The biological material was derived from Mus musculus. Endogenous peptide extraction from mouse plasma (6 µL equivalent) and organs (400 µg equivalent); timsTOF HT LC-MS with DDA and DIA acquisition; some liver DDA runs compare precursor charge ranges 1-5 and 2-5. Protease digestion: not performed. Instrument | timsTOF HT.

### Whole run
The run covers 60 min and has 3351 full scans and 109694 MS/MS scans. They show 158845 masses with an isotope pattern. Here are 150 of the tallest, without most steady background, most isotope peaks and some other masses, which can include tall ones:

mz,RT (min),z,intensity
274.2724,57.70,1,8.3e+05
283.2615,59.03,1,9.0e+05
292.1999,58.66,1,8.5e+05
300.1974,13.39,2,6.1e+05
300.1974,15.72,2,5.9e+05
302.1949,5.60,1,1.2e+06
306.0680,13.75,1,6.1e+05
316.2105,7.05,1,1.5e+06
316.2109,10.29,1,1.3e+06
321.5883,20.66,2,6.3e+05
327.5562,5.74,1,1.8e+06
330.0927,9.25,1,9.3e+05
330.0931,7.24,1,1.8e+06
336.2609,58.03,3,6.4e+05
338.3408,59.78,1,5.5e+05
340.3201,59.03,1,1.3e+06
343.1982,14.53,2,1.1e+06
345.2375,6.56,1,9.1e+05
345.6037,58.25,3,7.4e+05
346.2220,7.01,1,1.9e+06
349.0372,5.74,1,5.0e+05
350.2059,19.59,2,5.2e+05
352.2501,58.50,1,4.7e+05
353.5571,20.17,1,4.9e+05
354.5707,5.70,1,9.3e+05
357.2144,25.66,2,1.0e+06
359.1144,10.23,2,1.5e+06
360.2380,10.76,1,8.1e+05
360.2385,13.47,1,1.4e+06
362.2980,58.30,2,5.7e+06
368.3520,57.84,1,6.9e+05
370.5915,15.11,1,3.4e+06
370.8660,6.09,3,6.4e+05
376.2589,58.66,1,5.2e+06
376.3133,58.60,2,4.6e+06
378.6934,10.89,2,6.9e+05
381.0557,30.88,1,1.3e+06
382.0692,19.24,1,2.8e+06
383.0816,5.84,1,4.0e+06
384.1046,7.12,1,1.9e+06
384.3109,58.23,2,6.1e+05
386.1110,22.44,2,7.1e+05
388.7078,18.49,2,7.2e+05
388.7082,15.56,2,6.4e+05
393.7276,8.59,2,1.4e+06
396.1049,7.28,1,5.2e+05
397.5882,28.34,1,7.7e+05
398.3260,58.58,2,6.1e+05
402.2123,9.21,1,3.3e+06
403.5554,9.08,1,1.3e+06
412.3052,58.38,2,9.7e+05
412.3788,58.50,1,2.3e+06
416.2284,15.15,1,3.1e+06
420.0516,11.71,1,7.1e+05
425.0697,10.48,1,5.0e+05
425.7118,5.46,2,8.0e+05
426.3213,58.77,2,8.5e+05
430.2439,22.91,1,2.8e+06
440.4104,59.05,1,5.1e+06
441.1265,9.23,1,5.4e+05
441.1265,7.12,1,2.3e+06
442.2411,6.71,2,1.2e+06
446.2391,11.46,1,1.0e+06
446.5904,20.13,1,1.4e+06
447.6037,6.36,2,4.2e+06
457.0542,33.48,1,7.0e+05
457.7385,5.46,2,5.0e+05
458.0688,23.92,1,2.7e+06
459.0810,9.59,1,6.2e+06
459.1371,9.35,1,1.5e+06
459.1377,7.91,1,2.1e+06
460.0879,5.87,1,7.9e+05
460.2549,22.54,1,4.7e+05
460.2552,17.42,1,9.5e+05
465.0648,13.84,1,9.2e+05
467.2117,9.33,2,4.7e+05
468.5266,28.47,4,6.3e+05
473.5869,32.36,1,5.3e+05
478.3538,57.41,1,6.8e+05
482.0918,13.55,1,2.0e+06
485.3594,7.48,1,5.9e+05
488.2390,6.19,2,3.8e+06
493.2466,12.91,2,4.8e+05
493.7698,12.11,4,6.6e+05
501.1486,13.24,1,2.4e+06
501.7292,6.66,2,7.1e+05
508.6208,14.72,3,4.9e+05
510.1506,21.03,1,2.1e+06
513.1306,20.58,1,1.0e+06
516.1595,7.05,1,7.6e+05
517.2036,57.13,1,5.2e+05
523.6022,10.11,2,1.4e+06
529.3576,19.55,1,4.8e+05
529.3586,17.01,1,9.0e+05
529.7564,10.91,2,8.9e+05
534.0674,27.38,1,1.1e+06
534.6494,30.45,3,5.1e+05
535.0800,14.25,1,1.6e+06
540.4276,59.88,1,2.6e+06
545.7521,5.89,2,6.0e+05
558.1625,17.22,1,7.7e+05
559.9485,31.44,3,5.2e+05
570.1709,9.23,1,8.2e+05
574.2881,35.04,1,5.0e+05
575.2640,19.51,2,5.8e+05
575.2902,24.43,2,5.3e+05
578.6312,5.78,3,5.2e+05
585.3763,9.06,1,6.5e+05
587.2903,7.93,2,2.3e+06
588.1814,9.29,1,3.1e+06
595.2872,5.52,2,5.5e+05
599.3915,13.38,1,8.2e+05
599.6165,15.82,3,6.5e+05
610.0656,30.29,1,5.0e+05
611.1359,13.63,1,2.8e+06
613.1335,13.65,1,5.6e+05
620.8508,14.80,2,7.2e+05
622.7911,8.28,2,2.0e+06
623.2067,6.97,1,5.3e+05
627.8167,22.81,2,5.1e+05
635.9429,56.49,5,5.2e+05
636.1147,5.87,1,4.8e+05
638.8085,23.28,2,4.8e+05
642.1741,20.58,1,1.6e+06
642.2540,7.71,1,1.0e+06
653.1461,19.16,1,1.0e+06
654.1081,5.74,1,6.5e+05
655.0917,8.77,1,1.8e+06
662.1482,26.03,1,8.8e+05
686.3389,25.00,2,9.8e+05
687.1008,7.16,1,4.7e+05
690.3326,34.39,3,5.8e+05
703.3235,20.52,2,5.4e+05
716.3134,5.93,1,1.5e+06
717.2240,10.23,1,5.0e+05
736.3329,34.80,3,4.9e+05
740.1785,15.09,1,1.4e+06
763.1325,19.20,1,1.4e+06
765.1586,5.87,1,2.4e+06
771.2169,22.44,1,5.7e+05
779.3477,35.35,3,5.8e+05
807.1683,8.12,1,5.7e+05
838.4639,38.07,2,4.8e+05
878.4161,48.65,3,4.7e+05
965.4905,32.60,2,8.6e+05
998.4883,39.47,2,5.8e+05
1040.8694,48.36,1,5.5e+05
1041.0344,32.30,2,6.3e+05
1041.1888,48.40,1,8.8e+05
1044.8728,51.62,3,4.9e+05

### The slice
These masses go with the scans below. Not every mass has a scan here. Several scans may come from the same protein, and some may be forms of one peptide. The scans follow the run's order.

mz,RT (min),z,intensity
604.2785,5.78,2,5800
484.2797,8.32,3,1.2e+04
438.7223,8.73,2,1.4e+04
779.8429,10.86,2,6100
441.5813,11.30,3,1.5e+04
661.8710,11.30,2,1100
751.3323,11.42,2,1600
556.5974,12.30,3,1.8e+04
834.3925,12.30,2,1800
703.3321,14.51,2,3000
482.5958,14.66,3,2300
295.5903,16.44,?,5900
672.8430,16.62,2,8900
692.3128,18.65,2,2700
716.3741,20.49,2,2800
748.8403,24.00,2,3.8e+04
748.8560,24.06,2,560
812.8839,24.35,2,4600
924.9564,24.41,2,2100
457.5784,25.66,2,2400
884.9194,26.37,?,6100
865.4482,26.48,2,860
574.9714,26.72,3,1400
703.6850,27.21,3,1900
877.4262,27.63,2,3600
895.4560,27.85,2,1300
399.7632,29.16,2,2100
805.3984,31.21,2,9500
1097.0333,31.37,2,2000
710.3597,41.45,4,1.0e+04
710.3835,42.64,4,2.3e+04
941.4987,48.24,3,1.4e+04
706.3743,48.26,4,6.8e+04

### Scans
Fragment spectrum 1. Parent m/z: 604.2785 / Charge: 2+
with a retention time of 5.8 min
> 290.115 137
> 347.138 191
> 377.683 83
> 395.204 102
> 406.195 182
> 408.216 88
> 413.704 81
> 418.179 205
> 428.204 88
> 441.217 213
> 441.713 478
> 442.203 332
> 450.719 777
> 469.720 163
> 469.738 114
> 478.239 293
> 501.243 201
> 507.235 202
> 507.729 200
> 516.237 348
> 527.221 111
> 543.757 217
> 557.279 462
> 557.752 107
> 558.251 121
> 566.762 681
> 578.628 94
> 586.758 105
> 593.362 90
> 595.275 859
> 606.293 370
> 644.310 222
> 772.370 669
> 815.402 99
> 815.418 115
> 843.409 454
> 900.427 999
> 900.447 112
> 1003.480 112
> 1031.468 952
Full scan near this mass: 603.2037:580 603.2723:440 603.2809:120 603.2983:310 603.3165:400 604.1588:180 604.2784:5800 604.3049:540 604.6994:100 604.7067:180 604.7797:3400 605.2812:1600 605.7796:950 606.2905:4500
Peaks accounted for: b6 (557.279), b7 (644.310), b8 (772.370), b9 (843.409), b10 (900.427), b10²⁺ (450.719), b11 (1031.468), b11²⁺ (516.237), b12²⁺ (566.762), y3-H2O (290.115), y4-H2O (347.138), y5-H2O (418.179), b8-H2O²⁺ (377.683), b10-H2O²⁺ (441.713), b10-NH3²⁺ (442.203), b11-H2O²⁺ (507.235), b11-NH3²⁺ (507.729), b12-H2O²⁺ (557.752), b12-NH3²⁺ (558.251), a11 (1003.480), prec-H2O²⁺ (595.275)
Proposed peptides:
1. GTNRGASQAGMTG, 0.99
Source protein: Transgelin-2 (Tagln2, Q9WVA4)

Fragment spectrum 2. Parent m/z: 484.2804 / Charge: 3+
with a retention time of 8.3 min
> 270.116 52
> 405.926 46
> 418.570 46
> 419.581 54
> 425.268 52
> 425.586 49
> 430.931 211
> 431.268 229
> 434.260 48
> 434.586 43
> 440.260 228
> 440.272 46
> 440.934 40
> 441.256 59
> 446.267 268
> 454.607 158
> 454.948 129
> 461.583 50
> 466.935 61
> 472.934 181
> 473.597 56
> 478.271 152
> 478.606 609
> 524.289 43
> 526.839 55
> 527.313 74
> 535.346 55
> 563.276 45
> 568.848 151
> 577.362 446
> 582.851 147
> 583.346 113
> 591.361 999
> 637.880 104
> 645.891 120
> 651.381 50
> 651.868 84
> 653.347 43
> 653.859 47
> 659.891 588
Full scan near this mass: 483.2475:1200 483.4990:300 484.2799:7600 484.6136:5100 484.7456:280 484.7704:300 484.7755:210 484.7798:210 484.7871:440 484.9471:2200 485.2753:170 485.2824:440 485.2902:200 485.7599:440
Peaks accounted for: y2 (270.116), b9²⁺ (526.839), b10²⁺ (591.361), b11²⁺ (659.891), y9-H2O²⁺ (524.289), y11-NH3²⁺ (653.347), b10-NH3²⁺ (582.851), b11-NH3²⁺ (651.381), prec-H2O³⁺ (478.271), prec-NH3³⁺ (478.606)
Proposed peptides:
1. KTRIQVRLGEHN, 0.90
Source protein: Trypsin-5 (Try5, Q9QUK9)

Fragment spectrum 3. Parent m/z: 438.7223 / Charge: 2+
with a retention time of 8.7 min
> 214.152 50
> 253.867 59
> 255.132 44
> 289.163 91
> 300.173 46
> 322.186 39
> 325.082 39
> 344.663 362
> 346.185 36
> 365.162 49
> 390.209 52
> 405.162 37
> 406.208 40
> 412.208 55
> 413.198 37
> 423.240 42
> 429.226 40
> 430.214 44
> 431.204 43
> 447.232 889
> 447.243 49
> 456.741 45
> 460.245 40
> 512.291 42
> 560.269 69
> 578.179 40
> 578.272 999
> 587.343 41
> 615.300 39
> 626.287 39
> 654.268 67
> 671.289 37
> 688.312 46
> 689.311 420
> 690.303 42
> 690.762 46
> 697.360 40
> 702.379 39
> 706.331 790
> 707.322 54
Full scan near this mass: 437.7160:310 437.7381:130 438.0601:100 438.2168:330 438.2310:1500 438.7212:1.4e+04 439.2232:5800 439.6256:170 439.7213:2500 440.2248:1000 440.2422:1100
Peaks accounted for: y2 (289.163), y3 (390.209), y4 (447.232), y5 (578.272), y6 (706.331), b4 (430.214), y6-NH3 (689.311), y6-H2O²⁺ (344.663)
Proposed peptides:
1. GLQMGTNR, 0.99
Source protein: Transgelin-2 (Tagln2, Q9WVA4)

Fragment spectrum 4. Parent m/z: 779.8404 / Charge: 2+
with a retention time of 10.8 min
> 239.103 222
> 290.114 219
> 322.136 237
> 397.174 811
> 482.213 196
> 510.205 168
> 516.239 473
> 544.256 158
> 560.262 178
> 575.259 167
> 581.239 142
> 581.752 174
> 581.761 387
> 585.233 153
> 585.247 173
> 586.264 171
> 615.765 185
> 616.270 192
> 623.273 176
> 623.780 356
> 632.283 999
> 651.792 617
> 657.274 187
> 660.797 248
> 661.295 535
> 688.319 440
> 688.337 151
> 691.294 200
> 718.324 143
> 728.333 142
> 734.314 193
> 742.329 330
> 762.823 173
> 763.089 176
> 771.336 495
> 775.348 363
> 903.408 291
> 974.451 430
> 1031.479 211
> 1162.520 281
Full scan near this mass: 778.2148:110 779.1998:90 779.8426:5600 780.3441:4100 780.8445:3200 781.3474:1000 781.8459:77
Peaks accounted for: y2 (239.103), y4 (397.174), y6 (585.233), b3 (290.114), b5 (560.262), b7 (688.319), b8 (775.348), b9 (903.408), b10 (974.451), b11 (1031.479), b11²⁺ (516.239), b12 (1162.520), b12²⁺ (581.761), b13²⁺ (632.283), b14²⁺ (660.797), b15²⁺ (742.329), y5-H2O (510.205), b13-H2O²⁺ (623.273), b13-NH3²⁺ (623.780), b14-H2O²⁺ (651.792), prec-NH3²⁺ (771.336)
Proposed peptides:
1. MGTNRGASQAGMTGYG, 0.99
Source protein: Transgelin-2 (Tagln2, Q9WVA4)

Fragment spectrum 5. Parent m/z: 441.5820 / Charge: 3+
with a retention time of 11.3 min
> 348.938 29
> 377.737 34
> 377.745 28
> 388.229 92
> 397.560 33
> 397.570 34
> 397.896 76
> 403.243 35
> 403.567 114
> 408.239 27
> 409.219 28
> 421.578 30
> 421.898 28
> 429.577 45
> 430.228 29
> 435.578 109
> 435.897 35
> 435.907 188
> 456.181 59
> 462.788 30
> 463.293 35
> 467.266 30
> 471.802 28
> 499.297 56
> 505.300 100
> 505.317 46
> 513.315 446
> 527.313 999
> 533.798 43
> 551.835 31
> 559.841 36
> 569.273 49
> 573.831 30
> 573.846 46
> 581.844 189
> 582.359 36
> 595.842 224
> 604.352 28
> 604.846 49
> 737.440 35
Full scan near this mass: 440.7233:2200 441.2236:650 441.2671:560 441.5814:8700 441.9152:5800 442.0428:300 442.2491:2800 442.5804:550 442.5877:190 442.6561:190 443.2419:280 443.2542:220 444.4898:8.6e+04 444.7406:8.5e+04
Against scan 2, this peptide measures about 128.10 Da lighter. Shifted by that mass, divided by the ion's charge: that scan's b9²⁺ to 462.788 (b8²⁺ here), b10²⁺ to 527.313 (b9²⁺ here), b11²⁺ to 595.842 (b10²⁺ here).
Peaks accounted for: y4 (456.181), y5 (569.273), b4 (499.297), b6²⁺ (377.737), b8²⁺ (462.788), b9²⁺ (527.313), b10²⁺ (595.842), b6-NH3 (737.440), prec-H2O³⁺ (435.578), prec-NH3³⁺ (435.907), b8²⁺+i (463.293)
Proposed peptides:
1. TRIQVRLGEHN, 0.99
Source protein: Trypsin-5 (Try5, Q9QUK9)

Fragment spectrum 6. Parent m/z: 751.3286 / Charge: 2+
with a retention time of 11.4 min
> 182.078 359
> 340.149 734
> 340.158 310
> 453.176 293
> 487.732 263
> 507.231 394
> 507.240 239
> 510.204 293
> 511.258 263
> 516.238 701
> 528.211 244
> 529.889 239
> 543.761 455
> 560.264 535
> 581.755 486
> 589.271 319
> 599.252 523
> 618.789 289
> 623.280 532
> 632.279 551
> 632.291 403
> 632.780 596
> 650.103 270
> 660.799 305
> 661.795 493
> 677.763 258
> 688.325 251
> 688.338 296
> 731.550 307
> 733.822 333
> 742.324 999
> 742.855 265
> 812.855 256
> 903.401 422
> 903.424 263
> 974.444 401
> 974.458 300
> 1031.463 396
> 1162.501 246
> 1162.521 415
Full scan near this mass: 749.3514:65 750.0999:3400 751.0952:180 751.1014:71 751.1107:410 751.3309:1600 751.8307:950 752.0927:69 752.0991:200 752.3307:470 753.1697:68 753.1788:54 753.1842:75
Compared with scan 4, the neutral mass is about 57.02 Da lighter. The peaks in common include that scan's b9, b10, b11, b11²⁺, b12, b12²⁺, b13²⁺ and b14²⁺. Shifted by that mass: scan 4's y2 to 182.078 (y1 here), y4 to 340.149 (y3 here), y6 to 528.211 (y5 here).
Peaks accounted for: y1 (182.078), y3 (340.149), y5 (528.211), y6 (599.252), b5 (560.264), b7 (688.325), b9 (903.401), b10 (974.444), b10²⁺ (487.732), b11 (1031.463), b11²⁺ (516.238), b12 (1162.501), b12²⁺ (581.755), b13²⁺ (632.279), b14²⁺ (660.799), y4-H2O (453.176), y5-H2O (510.204), b11-H2O²⁺ (507.231), b13-H2O²⁺ (623.280), prec-H2O²⁺ (742.324), b13²⁺+i (632.780)
Proposed peptides:
1. MGTNRGASQAGMTGY, 0.99
Source protein: Transgelin-2 (Tagln2, Q9WVA4)

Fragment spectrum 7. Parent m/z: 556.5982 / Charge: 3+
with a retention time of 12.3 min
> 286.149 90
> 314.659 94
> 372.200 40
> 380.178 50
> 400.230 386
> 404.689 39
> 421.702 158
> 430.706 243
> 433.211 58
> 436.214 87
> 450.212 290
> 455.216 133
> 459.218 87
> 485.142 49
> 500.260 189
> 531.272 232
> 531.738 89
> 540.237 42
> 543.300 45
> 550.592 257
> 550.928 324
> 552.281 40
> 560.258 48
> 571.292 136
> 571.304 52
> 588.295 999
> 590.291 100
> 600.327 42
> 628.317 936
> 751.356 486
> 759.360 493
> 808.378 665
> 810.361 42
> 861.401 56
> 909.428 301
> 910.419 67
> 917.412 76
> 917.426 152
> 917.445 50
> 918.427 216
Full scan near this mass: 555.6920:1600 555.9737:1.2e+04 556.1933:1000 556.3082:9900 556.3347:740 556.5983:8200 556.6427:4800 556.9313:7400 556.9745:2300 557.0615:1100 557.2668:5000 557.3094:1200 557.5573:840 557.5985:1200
Peaks accounted for: y3 (400.230), y4 (531.272), y5 (588.295), y6 (751.356), y7 (808.378), y7²⁺ (404.689), y8 (909.428), y8²⁺ (455.216), b4 (372.200), b5 (500.260), b6 (571.292), b6²⁺ (286.149), b7 (628.317), b7²⁺ (314.659), b8 (759.360), b8²⁺ (380.178), b9²⁺ (430.706), b10 (917.426), b10²⁺ (459.218), y10-H2O²⁺ (540.237), b9-H2O²⁺ (421.702), b10-H2O²⁺ (450.212), b11-H2O²⁺ (531.738), b12-H2O²⁺ (560.258), a6 (543.300), prec-H2O³⁺ (550.592), prec-NH3³⁺ (550.928)
Proposed peptides:
1. RGASQAGMTGYGMPRQ, 0.99
Source protein: Transgelin-2 (Tagln2, Q9WVA4)

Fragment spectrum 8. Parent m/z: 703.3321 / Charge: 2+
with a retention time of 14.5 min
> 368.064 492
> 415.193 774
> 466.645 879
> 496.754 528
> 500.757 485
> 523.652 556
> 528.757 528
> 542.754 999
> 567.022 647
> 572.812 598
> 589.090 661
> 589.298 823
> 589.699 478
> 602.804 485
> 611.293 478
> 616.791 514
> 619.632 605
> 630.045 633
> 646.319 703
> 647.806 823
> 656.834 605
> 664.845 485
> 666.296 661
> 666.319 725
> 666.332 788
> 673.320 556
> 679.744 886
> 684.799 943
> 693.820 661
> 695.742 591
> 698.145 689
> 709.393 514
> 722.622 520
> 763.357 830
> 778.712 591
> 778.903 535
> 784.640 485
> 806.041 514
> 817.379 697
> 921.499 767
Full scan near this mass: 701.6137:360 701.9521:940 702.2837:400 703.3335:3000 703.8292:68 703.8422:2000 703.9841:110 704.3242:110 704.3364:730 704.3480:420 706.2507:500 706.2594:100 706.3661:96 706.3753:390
Peaks accounted for: no assignments
Proposed peptides: unidentified

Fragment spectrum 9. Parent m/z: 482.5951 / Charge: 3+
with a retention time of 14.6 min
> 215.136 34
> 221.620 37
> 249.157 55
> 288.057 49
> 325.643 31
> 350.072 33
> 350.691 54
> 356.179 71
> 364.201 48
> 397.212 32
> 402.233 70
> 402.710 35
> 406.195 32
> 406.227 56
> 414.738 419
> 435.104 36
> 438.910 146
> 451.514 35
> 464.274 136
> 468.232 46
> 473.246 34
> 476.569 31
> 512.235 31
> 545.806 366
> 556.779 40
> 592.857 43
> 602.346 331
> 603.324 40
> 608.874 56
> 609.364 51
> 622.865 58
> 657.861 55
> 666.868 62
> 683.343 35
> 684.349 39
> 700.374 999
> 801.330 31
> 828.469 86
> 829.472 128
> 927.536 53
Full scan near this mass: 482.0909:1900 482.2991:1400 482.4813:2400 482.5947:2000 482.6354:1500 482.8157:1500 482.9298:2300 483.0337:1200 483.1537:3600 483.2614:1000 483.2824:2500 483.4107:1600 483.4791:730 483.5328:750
Peaks accounted for: y5 (603.324), y6 (700.374), y6²⁺ (350.691), y7 (828.469), y7²⁺ (414.738), y8 (927.536), y8²⁺ (464.274), y9²⁺ (545.806), y10²⁺ (602.346), y11²⁺ (666.868), b3 (356.179), y6-NH3 (683.343), y7-NH3²⁺ (406.227), y11-H2O²⁺ (657.861), internal ELY (406.195)
Proposed peptides:
1. (ac)-AELYVKPGNKER, 0.99
Source protein: Steroid receptor RNA activator 1 (Sra1, Q80VJ2)

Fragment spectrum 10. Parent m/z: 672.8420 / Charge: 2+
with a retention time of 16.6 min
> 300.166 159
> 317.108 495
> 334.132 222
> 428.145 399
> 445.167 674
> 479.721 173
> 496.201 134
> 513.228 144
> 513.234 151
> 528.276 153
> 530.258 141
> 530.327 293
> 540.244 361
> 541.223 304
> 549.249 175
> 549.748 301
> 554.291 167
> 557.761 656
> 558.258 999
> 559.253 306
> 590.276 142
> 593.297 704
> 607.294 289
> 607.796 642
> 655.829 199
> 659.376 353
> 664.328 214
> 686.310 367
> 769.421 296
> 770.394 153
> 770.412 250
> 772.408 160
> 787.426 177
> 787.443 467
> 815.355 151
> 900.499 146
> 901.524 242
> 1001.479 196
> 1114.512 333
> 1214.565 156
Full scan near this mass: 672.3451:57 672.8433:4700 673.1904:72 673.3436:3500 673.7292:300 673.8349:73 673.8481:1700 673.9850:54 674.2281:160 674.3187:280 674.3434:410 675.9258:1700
Peaks accounted for: y5 (530.327), y6 (659.376), y7 (787.426), y8 (900.499), b3 (317.108), b4 (445.167), b5 (558.258), b6 (686.310), b7 (815.355), b10 (1114.512), b10²⁺ (557.761), b11²⁺ (607.294), y7-H2O (769.421), y7-NH3 (770.412), b4-NH3 (428.145), b5-H2O (540.244), b5-NH3 (541.223), b10-NH3²⁺ (549.249), a5 (530.258), prec-NH3²⁺ (664.328), internal GKN (300.166)
Proposed peptides:
1. SDNQLQEGKNVI, 0.99
Source protein: Transgelin-2 (Tagln2, Q9WVA4)

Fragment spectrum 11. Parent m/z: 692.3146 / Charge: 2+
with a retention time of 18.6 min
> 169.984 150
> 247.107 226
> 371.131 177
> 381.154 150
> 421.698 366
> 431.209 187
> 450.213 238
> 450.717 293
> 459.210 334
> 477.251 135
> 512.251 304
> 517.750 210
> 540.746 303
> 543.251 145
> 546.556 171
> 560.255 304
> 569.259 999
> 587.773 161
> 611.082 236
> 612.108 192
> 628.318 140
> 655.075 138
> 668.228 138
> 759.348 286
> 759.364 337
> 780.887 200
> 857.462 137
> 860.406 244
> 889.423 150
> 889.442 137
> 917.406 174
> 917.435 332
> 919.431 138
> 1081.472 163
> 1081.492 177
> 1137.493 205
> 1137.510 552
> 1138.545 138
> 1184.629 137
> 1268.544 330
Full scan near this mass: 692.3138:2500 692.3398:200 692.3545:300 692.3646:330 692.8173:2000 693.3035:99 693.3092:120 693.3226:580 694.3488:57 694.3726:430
Compared with scan 7, the neutral mass is about 284.16 Da lighter. The peaks in common include that scan's b7, b8, b10 and b10²⁺. Shifted by that mass: scan 7's y4 to 247.107 (y2 here).
Peaks accounted for: y2 (247.107), b7 (628.318), b8 (759.364), b9 (860.406), b10 (917.435), b10²⁺ (459.210), b11²⁺ (540.746), b12 (1137.510), b12²⁺ (569.259), b13 (1268.544), b9-H2O²⁺ (421.698), b10-H2O²⁺ (450.213), b12-H2O²⁺ (560.255)
Proposed peptides:
1. RGASQAGMTGYGMP, 0.99
Source protein: Transgelin-2 (Tagln2, Q9WVA4)

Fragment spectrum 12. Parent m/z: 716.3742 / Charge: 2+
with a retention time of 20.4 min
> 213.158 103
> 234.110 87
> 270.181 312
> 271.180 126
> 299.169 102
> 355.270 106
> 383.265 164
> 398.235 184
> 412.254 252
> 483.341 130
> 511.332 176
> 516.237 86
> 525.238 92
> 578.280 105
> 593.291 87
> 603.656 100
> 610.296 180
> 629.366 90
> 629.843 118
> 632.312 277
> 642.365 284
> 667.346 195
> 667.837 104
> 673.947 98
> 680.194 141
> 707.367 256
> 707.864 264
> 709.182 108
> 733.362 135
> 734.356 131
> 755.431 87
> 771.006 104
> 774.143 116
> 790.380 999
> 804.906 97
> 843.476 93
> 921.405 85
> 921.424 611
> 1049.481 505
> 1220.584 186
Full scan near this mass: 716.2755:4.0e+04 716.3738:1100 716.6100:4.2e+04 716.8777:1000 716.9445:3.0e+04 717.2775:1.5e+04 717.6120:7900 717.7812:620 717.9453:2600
Peaks accounted for: y2 (234.110), y6 (632.312), y7 (733.362), y8 (790.380), y9 (921.424), y10 (1049.481), y10²⁺ (525.238), y12²⁺ (610.296), b2 (213.158), b3 (270.181), b4 (383.265), b6 (642.365), y10-H2O²⁺ (516.237), a4 (355.270), prec-H2O²⁺ (707.367), prec-NH3²⁺ (707.864), internal GLQ (299.169), internal IGLQ (412.254)
Proposed peptides:
1. VIGLQMGTNRGASQ, 0.99
Source protein: Transgelin-2 (Tagln2, Q9WVA4)

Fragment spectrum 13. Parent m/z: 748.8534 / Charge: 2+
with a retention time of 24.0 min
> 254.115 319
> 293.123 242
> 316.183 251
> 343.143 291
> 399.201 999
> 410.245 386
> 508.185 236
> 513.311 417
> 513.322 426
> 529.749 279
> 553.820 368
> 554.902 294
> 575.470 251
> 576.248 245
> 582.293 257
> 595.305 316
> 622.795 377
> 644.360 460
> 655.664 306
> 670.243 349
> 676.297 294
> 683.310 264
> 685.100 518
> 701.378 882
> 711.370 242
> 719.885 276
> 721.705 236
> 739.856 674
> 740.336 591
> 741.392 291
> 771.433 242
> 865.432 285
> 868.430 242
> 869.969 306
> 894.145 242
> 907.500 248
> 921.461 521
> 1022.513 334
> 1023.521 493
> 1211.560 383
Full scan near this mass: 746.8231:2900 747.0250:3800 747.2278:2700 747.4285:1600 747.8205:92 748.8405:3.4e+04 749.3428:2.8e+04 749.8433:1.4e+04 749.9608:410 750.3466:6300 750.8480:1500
Peaks accounted for: y4 (513.311), y5 (644.360), y6 (701.378), y8 (921.461), y9 (1022.513), b6 (576.248), b13²⁺ (683.310), prec-H2O²⁺ (739.856), prec-NH3²⁺ (740.336)
Proposed peptides:
1. SQAGMTGYGMPRQI, 0.90
Source protein: Transgelin-2 (Tagln2, Q9WVA4) (or a close relative)

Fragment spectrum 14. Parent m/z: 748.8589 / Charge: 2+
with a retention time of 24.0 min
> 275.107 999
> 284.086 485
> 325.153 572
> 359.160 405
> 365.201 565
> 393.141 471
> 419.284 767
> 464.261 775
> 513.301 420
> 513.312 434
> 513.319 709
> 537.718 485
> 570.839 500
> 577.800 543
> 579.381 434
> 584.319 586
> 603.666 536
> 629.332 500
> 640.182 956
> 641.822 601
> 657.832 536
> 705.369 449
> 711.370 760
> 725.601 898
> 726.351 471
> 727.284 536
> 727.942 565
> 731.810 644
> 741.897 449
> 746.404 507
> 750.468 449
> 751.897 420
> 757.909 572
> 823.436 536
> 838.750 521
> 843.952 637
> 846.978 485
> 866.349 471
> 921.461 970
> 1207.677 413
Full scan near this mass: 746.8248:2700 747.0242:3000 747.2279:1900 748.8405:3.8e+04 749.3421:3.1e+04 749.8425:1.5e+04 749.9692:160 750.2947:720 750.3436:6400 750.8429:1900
Peaks accounted for: y4 (513.312), y8 (921.461)
Proposed peptides:
1. SQAGMTGYGMPRQI, 0.60
Source protein: Transgelin-2 (Tagln2, Q9WVA4) (or a close relative), if the peptide is right

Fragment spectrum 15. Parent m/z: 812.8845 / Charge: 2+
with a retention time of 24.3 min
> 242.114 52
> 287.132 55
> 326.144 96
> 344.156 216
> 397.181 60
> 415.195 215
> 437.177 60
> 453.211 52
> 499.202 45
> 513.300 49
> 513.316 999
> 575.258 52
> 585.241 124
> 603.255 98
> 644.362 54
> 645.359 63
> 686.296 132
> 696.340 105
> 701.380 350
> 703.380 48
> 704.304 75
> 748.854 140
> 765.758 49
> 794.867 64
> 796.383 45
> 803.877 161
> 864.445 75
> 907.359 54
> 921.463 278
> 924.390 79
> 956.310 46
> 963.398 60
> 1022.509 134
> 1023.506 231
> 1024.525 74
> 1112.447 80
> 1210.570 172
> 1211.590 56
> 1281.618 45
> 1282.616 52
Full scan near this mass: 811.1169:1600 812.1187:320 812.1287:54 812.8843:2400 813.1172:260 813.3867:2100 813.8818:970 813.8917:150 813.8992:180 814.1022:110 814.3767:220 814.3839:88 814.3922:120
Compared with scan 13, this peptide measures about 128.06 Da heavier. The peaks in common include scan 13's y4, y5, y6, y8 and y9. Moved by the same mass: scan 13's b6 to 704.304 (b8 here).
Peaks accounted for: y4 (513.316), y5 (644.362), y6 (701.380), y7 (864.445), y8 (921.463), y9 (1022.509), y11 (1210.570), y12 (1281.618), y14²⁺ (748.854), b4 (344.156), b5 (415.195), b7 (603.255), b8 (704.304), b10 (924.390), b12 (1112.447), y13-H2O²⁺ (696.340), b4-H2O (326.144), b5-H2O (397.181), b7-H2O (585.241), b8-H2O (686.296), b10-NH3 (907.359), b11-H2O (963.398), a7 (575.258), prec-H2O²⁺ (803.877), y12+i (1282.616)
Proposed peptides:
1. GASQAGMTGYGMPRQI, 0.99
Source protein: Transgelin-2 (Tagln2, Q9WVA4) (or a close relative)

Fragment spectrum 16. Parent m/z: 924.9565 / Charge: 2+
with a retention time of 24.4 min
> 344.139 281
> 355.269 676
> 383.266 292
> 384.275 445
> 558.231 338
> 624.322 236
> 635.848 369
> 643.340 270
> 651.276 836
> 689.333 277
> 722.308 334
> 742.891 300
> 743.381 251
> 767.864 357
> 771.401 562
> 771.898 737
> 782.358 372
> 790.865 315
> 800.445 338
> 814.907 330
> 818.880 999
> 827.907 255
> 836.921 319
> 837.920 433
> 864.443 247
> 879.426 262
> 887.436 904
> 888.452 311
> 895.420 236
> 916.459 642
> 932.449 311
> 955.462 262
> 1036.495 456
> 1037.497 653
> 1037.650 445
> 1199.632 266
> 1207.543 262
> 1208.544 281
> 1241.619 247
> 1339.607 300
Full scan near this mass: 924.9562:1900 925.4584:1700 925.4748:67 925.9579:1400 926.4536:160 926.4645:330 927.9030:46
Relative to scan 12, this peptide measures about 417.16 Da heavier. The peaks in common include that scan's b4. Moved by the same mass, divided by the ion's charge: scan 12's y2 to 651.276 (y7 here), y8 to 1207.543 (y13 here), y12²⁺ to 818.880 (y17²⁺ here).
Peaks accounted for: y7 (651.276), y8 (722.308), y13 (1207.543), y17²⁺ (818.880), b4 (383.266), b8 (800.445), b13²⁺ (643.340), b15²⁺ (742.891), b16²⁺ (771.401), b17²⁺ (836.921), b18²⁺ (887.436), b17-H2O²⁺ (827.907), a4 (355.269), prec-NH3²⁺ (916.459), b16²⁺+i (771.898), y13+i (1208.544)
Proposed peptides:
1. VIGLQMGTNRGASQAGMTG, 0.99
Source protein: Transgelin-2 (Tagln2, Q9WVA4)

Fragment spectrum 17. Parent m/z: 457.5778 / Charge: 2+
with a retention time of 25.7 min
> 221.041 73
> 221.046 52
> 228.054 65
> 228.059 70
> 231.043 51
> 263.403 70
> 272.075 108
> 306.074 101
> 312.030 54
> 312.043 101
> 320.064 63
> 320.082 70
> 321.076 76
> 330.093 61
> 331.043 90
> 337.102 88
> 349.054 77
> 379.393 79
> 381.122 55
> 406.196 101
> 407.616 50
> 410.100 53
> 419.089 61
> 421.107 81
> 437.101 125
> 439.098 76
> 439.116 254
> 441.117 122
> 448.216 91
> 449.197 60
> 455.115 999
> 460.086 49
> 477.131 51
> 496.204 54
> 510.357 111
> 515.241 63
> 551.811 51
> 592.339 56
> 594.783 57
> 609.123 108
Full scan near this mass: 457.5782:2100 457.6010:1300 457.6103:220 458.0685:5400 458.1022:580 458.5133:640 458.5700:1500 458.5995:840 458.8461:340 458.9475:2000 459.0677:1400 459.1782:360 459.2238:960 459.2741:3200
Peaks accounted for: no assignments
Proposed peptides: unknown

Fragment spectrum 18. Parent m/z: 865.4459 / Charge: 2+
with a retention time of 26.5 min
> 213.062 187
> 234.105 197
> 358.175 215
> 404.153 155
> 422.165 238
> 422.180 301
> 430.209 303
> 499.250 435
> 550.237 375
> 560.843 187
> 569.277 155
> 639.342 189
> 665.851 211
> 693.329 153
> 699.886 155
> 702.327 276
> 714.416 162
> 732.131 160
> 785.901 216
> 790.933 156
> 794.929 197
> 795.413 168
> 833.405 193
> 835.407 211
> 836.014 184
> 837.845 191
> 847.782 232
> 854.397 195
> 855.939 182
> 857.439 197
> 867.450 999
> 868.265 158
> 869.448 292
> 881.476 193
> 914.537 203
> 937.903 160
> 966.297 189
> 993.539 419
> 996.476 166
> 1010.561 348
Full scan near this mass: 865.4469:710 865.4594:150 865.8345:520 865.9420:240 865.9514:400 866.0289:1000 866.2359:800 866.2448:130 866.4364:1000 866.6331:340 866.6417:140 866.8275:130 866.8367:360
Peaks accounted for: y2 (234.105), y4 (422.165), y5 (550.237), y8 (833.405), b4 (499.250), b9 (1010.561), y4-H2O (404.153), y7-H2O (702.327), b9-NH3 (993.539), internal GLQM (430.209)
Proposed peptides:
1. QLQEGKNVIGLQMGTN, 0.90
Source protein: Transgelin-2 (Tagln2, Q9WVA4)

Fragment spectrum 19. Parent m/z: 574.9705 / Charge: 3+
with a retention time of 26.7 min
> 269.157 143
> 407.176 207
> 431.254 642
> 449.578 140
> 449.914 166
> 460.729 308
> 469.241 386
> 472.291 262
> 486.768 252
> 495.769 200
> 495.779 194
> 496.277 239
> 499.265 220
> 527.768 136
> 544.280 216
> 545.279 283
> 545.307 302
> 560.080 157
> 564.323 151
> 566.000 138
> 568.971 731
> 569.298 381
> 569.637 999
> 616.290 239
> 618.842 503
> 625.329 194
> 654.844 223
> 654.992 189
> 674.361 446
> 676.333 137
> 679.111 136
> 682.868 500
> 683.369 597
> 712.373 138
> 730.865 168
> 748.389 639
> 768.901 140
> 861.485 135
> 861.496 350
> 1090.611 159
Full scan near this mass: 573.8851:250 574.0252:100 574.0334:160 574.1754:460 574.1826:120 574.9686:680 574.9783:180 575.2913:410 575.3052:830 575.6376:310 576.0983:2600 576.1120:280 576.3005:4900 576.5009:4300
Peaks accounted for: y7 (861.496), y7²⁺ (431.254), y8²⁺ (495.769), y9²⁺ (545.307), y10²⁺ (618.842), y11²⁺ (682.868), y12²⁺ (748.389), y12³⁺ (499.265), y8-H2O²⁺ (486.768), y11-NH3²⁺ (674.361), b5-H2O (616.290), b12-NH3²⁺ (730.865), prec-H2O³⁺ (568.971), prec-NH3³⁺ (569.298), internal MQF (407.176), y11²⁺+i (683.369)
Proposed peptides:
1. QVMQFVEPSRQFVK, 0.90
Source protein: Protein transport protein Sec61 subunit gamma (Sec61g, P60060)

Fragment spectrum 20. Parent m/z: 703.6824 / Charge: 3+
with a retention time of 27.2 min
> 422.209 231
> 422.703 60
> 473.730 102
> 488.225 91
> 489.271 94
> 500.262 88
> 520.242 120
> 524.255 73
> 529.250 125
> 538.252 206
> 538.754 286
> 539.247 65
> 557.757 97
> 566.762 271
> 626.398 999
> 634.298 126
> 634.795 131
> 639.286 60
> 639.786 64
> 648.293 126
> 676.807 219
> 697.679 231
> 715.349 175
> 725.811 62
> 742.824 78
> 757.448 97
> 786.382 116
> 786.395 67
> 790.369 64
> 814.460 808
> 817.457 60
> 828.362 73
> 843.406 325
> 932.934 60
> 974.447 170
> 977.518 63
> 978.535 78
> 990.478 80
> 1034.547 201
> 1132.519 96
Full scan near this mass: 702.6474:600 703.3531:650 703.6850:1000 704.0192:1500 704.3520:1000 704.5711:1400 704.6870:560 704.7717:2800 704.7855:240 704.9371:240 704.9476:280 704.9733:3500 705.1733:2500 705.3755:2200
Peaks accounted for: y5 (626.398), y6 (757.448), y7 (814.460), y8 (977.518), y8²⁺ (489.271), y9 (1034.547), b5 (500.262), b7 (715.349), b8 (786.382), b9 (843.406), b9²⁺ (422.209), b10 (974.447), b11²⁺ (538.252), b12 (1132.519), b12²⁺ (566.762), b13²⁺ (648.293), b14²⁺ (676.807), b18²⁺ (932.934), b11-H2O²⁺ (529.250), b12-H2O²⁺ (557.757), b13-H2O²⁺ (639.286), b13-NH3²⁺ (639.786), prec-H2O³⁺ (697.679)
Proposed peptides:
1. TNRGASQAGMTGYGMPRQIL, 0.99
Source protein: Transgelin-2 (Tagln2, Q9WVA4)

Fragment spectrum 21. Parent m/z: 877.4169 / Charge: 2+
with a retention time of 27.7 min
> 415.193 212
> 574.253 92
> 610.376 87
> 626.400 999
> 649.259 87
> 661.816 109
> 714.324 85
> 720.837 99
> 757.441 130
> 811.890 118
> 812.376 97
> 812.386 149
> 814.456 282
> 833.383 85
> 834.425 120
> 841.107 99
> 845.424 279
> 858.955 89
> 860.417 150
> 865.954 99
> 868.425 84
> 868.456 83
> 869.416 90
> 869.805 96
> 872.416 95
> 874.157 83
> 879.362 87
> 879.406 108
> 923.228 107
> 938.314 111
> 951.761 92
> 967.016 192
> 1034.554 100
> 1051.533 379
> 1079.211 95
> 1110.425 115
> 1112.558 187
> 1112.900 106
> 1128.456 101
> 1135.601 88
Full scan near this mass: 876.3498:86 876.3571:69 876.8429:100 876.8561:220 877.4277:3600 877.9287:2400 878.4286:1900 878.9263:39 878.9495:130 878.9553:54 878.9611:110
Compared with scan 20, this peptide measures about 355.21 Da lighter. Recurring here: scan 20's y5, y6, y7 and y9.
Peaks accounted for: y5 (626.400), y6 (757.441), y7 (814.456), y9 (1034.554), y10 (1135.601), b5 (415.193), b12 (1128.456), b16²⁺ (811.890), y12-NH3²⁺ (661.816), b12-H2O (1110.425), prec-CH4SO²⁺ (845.424), prec-H2O²⁺ (868.425), b16²⁺+i (812.386)
Proposed peptides:
1. GASQAGM(ox)TGYGMPRQIL, 0.90
Source protein: Transgelin-2 (Tagln2, Q9WVA4)

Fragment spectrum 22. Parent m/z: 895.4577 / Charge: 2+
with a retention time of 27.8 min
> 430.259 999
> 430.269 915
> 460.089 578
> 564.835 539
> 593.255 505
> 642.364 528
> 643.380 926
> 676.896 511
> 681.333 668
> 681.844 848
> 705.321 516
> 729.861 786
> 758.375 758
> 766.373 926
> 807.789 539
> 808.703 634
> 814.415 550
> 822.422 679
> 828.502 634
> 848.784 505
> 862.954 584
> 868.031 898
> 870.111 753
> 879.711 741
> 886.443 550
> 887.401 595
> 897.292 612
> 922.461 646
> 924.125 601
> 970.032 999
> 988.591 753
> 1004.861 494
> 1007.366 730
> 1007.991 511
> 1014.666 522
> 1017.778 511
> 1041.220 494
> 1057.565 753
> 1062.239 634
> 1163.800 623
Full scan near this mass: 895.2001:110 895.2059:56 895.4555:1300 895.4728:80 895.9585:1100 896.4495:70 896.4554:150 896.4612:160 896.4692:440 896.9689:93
Peaks accounted for: y4 (430.269), y6 (643.380), y8 (828.502), b6 (705.321), b15²⁺ (822.422), prec-H2O²⁺ (886.443)
Proposed peptides:
1. FSDNQLQEGKNVIGLQ, 0.90
Source protein: Transgelin-2 (Tagln2, Q9WVA4)

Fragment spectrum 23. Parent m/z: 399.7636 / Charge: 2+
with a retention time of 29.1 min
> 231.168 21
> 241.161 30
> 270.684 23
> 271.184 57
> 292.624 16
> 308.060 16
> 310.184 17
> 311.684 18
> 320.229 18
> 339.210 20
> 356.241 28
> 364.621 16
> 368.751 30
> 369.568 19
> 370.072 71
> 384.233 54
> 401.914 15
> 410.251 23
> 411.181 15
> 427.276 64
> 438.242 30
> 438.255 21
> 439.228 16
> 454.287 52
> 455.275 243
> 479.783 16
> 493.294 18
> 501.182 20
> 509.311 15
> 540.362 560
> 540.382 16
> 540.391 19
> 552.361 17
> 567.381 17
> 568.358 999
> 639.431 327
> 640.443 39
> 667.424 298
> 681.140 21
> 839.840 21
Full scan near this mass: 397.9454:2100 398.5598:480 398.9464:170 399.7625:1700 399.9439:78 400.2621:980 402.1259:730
Peaks accounted for: y2 (231.168), b4 (384.233), b5 (455.275), b6 (568.358), b7 (667.424), b5-NH3 (438.242), a4 (356.241), a5 (427.276), a6 (540.362), a7 (639.431)
Proposed peptides:
1. RAGVALVL, 0.50
2. GARVALVL, 0.30
The evidence is split between these peptides.

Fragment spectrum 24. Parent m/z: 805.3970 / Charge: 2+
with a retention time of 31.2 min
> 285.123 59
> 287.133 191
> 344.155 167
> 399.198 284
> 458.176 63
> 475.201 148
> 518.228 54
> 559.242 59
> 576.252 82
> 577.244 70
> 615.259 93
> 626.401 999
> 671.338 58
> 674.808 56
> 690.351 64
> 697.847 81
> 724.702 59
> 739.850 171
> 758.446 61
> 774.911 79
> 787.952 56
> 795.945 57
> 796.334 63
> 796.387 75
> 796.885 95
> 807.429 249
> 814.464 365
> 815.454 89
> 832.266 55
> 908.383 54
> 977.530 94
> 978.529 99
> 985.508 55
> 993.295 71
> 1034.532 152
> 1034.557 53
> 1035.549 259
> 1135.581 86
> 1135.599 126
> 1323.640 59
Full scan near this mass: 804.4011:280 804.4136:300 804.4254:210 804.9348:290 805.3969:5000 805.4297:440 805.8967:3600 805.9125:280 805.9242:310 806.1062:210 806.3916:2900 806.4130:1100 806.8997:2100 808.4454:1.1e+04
Compared with scan 13, the neutral mass is about 113.09 Da heavier. Recurring here: that scan's b6. Moved by the same mass, divided by the ion's charge: scan 13's b13²⁺ to 739.850 (b14²⁺ here), y4 to 626.401 (y5 here), y6 to 814.464 (y7 here), y8 to 1034.557 (y9 here), y9 to 1135.599 (y10 here).
Peaks accounted for: y5 (626.401), y7 (814.464), y8 (977.530), y9 (1034.557), y10 (1135.599), y12 (1323.640), y13²⁺ (697.847), b3 (287.133), b4 (344.155), b5 (475.201), b6 (576.252), b8 (796.334), b14²⁺ (739.850), b5-NH3 (458.176), b7-H2O (615.259), b13-NH3²⁺ (674.808), prec-H2O²⁺ (796.387), prec-NH3²⁺ (796.885), y8+i (978.529)
Proposed peptides:
1. SQAGMTGYGMPRQIL, 0.99
Source protein: Transgelin-2 (Tagln2, Q9WVA4)

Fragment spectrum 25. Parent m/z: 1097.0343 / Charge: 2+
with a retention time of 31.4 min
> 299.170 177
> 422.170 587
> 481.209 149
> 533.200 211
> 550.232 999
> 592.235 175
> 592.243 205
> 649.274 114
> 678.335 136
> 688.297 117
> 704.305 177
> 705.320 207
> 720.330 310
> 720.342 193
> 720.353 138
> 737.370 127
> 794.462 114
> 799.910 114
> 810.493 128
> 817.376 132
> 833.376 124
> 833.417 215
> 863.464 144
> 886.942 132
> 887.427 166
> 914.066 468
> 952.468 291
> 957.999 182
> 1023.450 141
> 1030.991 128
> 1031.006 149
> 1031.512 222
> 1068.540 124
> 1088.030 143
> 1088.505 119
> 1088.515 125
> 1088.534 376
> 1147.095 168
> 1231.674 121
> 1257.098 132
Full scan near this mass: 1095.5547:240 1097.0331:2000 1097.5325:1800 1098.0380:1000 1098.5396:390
Relative to scan 18, the neutral mass is about 463.18 Da heavier. Shared peaks include that scan's y4, y5 and y8.
Peaks accounted for: y4 (422.170), y5 (550.232), y7 (720.330), y8 (833.417), b5 (592.235), b6 (705.320), b7 (833.376), b13²⁺ (737.370), b19²⁺ (1031.006), y5-NH3 (533.200), b6-NH3 (688.297), prec-H2O²⁺ (1088.030), prec-NH3²⁺ (1088.515), internal GLQ (299.170), b19²⁺+i (1031.512)
Proposed peptides:
1. FSDNQLQEGKNVIGLQMGTN, 0.90
Source protein: Transgelin-2 (Tagln2, Q9WVA4)

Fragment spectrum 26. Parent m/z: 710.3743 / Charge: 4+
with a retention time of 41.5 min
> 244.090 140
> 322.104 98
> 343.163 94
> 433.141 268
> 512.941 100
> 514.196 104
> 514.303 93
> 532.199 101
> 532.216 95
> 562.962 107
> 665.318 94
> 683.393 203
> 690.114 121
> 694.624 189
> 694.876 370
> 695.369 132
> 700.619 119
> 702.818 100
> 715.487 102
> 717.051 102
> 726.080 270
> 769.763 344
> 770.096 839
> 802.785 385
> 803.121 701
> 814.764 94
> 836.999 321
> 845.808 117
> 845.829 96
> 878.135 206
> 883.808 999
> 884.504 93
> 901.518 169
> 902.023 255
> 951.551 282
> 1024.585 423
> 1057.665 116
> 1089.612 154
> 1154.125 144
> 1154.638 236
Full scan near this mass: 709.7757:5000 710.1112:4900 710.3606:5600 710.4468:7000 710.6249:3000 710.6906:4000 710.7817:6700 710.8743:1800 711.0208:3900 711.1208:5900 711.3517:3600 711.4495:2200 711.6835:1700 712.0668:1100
Peaks accounted for: y6 (715.487), y9 (1057.665), y14²⁺ (836.999), y15²⁺ (901.518), y17²⁺ (1024.585), y17³⁺ (683.393), y18³⁺ (726.080), y19²⁺ (1154.125), y19³⁺ (769.763), y20³⁺ (802.785), y22³⁺ (883.808), b3 (433.141), b4 (532.199), b4-H2O (514.196), internal DQV (343.163), y19³⁺+i (770.096), y20³⁺+i (803.121), y15²⁺+i (902.023)
Proposed peptides:
1. (ac)-M(ox)DQVMQFVEPSRQFVKDSIRLVK, 0.90
Source protein: Protein transport protein Sec61 subunit gamma (Sec61g, P60060)

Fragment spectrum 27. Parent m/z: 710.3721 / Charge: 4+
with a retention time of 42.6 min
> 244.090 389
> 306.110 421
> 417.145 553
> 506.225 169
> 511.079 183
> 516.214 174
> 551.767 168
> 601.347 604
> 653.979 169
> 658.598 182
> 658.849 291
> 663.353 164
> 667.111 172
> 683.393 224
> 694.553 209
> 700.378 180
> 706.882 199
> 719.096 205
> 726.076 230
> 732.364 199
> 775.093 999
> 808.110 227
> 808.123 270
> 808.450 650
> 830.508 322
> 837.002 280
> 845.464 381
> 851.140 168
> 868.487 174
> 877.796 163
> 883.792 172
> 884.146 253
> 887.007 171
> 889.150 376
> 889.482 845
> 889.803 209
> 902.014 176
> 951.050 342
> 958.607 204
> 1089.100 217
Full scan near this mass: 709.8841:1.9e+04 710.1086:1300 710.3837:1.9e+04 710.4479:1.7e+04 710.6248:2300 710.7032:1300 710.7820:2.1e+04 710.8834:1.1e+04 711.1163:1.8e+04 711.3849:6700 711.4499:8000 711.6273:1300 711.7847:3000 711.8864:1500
The same precursor as scan 26. A modification may sit on another residue here, which would move the fragments between the two sites. The peaks in common include scan 26's y14²⁺, y17³⁺ and y18³⁺.
Peaks accounted for: y7 (830.508), y8 (958.607), y14²⁺ (837.002), y15³⁺ (601.347), y16²⁺ (951.050), y17³⁺ (683.393), y18³⁺ (726.076), y19³⁺ (775.093), y20³⁺ (808.110), y22³⁺ (889.150), y22⁴⁺ (667.111), b3 (417.145), b4 (516.214), y22³⁺+i (889.482)
Proposed peptides:
1. (ac)-MDQVM(ox)QFVEPSRQFVKDSIRLVK, 0.90
Source protein: Protein transport protein Sec61 subunit gamma (Sec61g, P60060)

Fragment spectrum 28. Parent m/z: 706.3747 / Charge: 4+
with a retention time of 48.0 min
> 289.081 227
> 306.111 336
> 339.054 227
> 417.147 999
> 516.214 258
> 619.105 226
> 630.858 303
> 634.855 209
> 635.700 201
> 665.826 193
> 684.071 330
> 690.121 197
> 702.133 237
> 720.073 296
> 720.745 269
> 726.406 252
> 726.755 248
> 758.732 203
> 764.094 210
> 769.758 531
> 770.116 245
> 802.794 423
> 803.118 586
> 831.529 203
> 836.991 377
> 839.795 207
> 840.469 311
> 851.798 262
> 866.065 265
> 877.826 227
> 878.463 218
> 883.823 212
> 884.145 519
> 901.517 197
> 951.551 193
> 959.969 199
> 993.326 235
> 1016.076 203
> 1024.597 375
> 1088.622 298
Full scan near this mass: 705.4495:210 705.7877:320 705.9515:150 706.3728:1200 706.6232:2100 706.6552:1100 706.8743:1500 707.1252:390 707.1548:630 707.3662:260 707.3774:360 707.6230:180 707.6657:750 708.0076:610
Against scan 27, this peptide measures about 15.99 Da lighter. Recurring here: that scan's b3, b4 and y14²⁺. Moved by the same mass, divided by the ion's charge: that scan's y19³⁺ to 769.758, y20³⁺ to 802.794, y22³⁺ to 883.823.
Peaks accounted for: y14²⁺ (836.991), y15²⁺ (901.517), y17²⁺ (1024.597), y18²⁺ (1088.622), y19³⁺ (769.758), y20³⁺ (802.794), y22³⁺ (883.823), b2 (289.081), b3 (417.147), b4 (516.214), y17-NH3²⁺ (1016.076)
Proposed peptides:
1. (ac)-MDQVMQFVEPSRQFVKDSIRLVK, 0.90
Source protein: Protein transport protein Sec61 subunit gamma (Sec61g, P60060)

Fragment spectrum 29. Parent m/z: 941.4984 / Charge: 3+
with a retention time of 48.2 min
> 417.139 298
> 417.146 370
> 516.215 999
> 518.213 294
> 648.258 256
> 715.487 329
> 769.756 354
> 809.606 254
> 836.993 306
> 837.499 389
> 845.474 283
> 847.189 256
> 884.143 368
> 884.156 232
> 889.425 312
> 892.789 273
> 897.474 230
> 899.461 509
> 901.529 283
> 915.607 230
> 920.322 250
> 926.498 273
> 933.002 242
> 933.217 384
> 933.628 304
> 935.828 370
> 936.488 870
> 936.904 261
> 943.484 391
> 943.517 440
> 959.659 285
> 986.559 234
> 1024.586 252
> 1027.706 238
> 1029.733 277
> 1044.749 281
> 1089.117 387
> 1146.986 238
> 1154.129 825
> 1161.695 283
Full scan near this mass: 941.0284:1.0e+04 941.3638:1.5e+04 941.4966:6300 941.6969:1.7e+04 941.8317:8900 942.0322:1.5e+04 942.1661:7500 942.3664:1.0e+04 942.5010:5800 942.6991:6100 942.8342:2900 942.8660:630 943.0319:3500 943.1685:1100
The same neutral mass as scan 28, at another charge and at about the same time. The peaks in common include that scan's b3, b4, y14²⁺, y15²⁺ and y17²⁺.
Peaks accounted for: y6 (715.487), y14²⁺ (836.993), y15²⁺ (901.529), y17²⁺ (1024.586), y19²⁺ (1154.129), y21³⁺ (845.474), b3 (417.146), b4 (516.215), prec-NH3³⁺ (935.828), y14²⁺+i (837.499)
Proposed peptides:
1. (ac)-MDQVMQFVEPSRQFVKDSIRLVK, 0.90
Source protein: Protein transport protein Sec61 subunit gamma (Sec61g, P60060)

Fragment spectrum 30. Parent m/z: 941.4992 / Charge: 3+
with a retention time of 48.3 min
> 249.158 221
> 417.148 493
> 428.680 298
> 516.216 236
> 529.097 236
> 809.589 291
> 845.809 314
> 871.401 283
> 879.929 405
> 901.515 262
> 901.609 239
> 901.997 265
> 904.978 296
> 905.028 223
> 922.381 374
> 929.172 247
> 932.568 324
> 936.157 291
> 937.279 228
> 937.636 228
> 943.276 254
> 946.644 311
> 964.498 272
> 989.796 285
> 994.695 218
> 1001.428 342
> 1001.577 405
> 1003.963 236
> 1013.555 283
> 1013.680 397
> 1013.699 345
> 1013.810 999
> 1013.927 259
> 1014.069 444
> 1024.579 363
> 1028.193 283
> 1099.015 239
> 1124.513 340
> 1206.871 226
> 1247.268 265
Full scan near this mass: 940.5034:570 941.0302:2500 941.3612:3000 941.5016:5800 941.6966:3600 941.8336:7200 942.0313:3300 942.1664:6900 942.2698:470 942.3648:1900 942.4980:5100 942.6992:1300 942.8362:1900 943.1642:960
Same precursor as scan 29 and at about the same time. Recurring here: that scan's b3, b4, y15²⁺ and y17²⁺.
Peaks accounted for: y15²⁺ (901.515), y17²⁺ (1024.579), b3 (417.148), b4 (516.216), b7 (922.381)
Proposed peptides:
1. (ac)-MDQVMQFVEPSRQFVKDSIRLVK, 0.60
Source protein: Protein transport protein Sec61 subunit gamma (Sec61g, P60060), if the peptide is right

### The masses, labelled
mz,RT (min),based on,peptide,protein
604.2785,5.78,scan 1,GTNRGASQAGMTG,Tagln2
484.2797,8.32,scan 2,KTRIQVRLGEHN,Try5
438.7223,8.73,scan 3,GLQMGTNR,Tagln2
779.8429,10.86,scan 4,MGTNRGASQAGMTGYG,Tagln2
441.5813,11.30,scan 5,TRIQVRLGEHN,Try5
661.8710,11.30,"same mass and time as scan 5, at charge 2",TRIQVRLGEHN,Try5
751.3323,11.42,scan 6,MGTNRGASQAGMTGY,Tagln2
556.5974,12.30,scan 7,RGASQAGMTGYGMPRQ,Tagln2
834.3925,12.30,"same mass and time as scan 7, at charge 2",RGASQAGMTGYGMPRQ,Tagln2
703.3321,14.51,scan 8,unassigned,-
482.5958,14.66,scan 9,(ac)-AELYVKPGNKER,Sra1
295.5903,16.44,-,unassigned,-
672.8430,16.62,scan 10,SDNQLQEGKNVI,Tagln2
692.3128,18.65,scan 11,RGASQAGMTGYGMP,Tagln2
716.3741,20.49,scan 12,VIGLQMGTNRGASQ,Tagln2
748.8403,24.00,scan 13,SQAGMTGYGMPRQI,Tagln2 (or a close relative)
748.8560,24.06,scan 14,SQAGMTGYGMPRQI (uncertain),"Tagln2 (or a close relative), if the peptide is right"
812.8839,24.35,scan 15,GASQAGMTGYGMPRQI,Tagln2 (or a close relative)
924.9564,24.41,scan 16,VIGLQMGTNRGASQAGMTG,Tagln2
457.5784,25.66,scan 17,unassigned,-
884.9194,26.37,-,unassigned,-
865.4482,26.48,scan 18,QLQEGKNVIGLQMGTN,Tagln2
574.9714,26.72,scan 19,QVMQFVEPSRQFVK,Sec61g
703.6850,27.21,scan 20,TNRGASQAGMTGYGMPRQIL,Tagln2
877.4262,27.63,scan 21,GASQAGM(ox)TGYGMPRQIL,Tagln2
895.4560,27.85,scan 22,FSDNQLQEGKNVIGLQ,Tagln2
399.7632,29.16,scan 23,RAGVALVL (uncertain),-
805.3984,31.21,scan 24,SQAGMTGYGMPRQIL,Tagln2
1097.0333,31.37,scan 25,FSDNQLQEGKNVIGLQMGTN,Tagln2
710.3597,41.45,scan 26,(ac)-M(ox)DQVMQFVEPSRQFVKDSIRLVK,Sec61g
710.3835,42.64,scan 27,(ac)-MDQVM(ox)QFVEPSRQFVKDSIRLVK,Sec61g
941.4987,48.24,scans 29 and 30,(ac)-MDQVMQFVEPSRQFVKDSIRLVK,Sec61g
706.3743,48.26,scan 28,(ac)-MDQVMQFVEPSRQFVKDSIRLVK,Sec61g

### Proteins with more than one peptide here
- Scans 1, 3, 4, 6, 7, 10, 11, 12, 13, 15, 16, 18, 20, 21, 22, 24 and 25: 17 peptides of Transgelin-2 (Tagln2, Q9WVA4). These scans cover residues 162-199 of its 199 residues. 2 of the peptides could also come from a close relative. Scan 14 may belong here too.
- Scans 2 and 5: 2 peptides of Trypsin-5 (Try5, Q9QUK9). These scans cover residues 66-77 of its 246 residues.
- Scans 19, 26, 27, 28 and 29: 2 peptides of Protein transport protein Sec61 subunit gamma (Sec61g, P60060). These scans cover residues 1-23 of its 68 residues. Scan 30 may belong here too.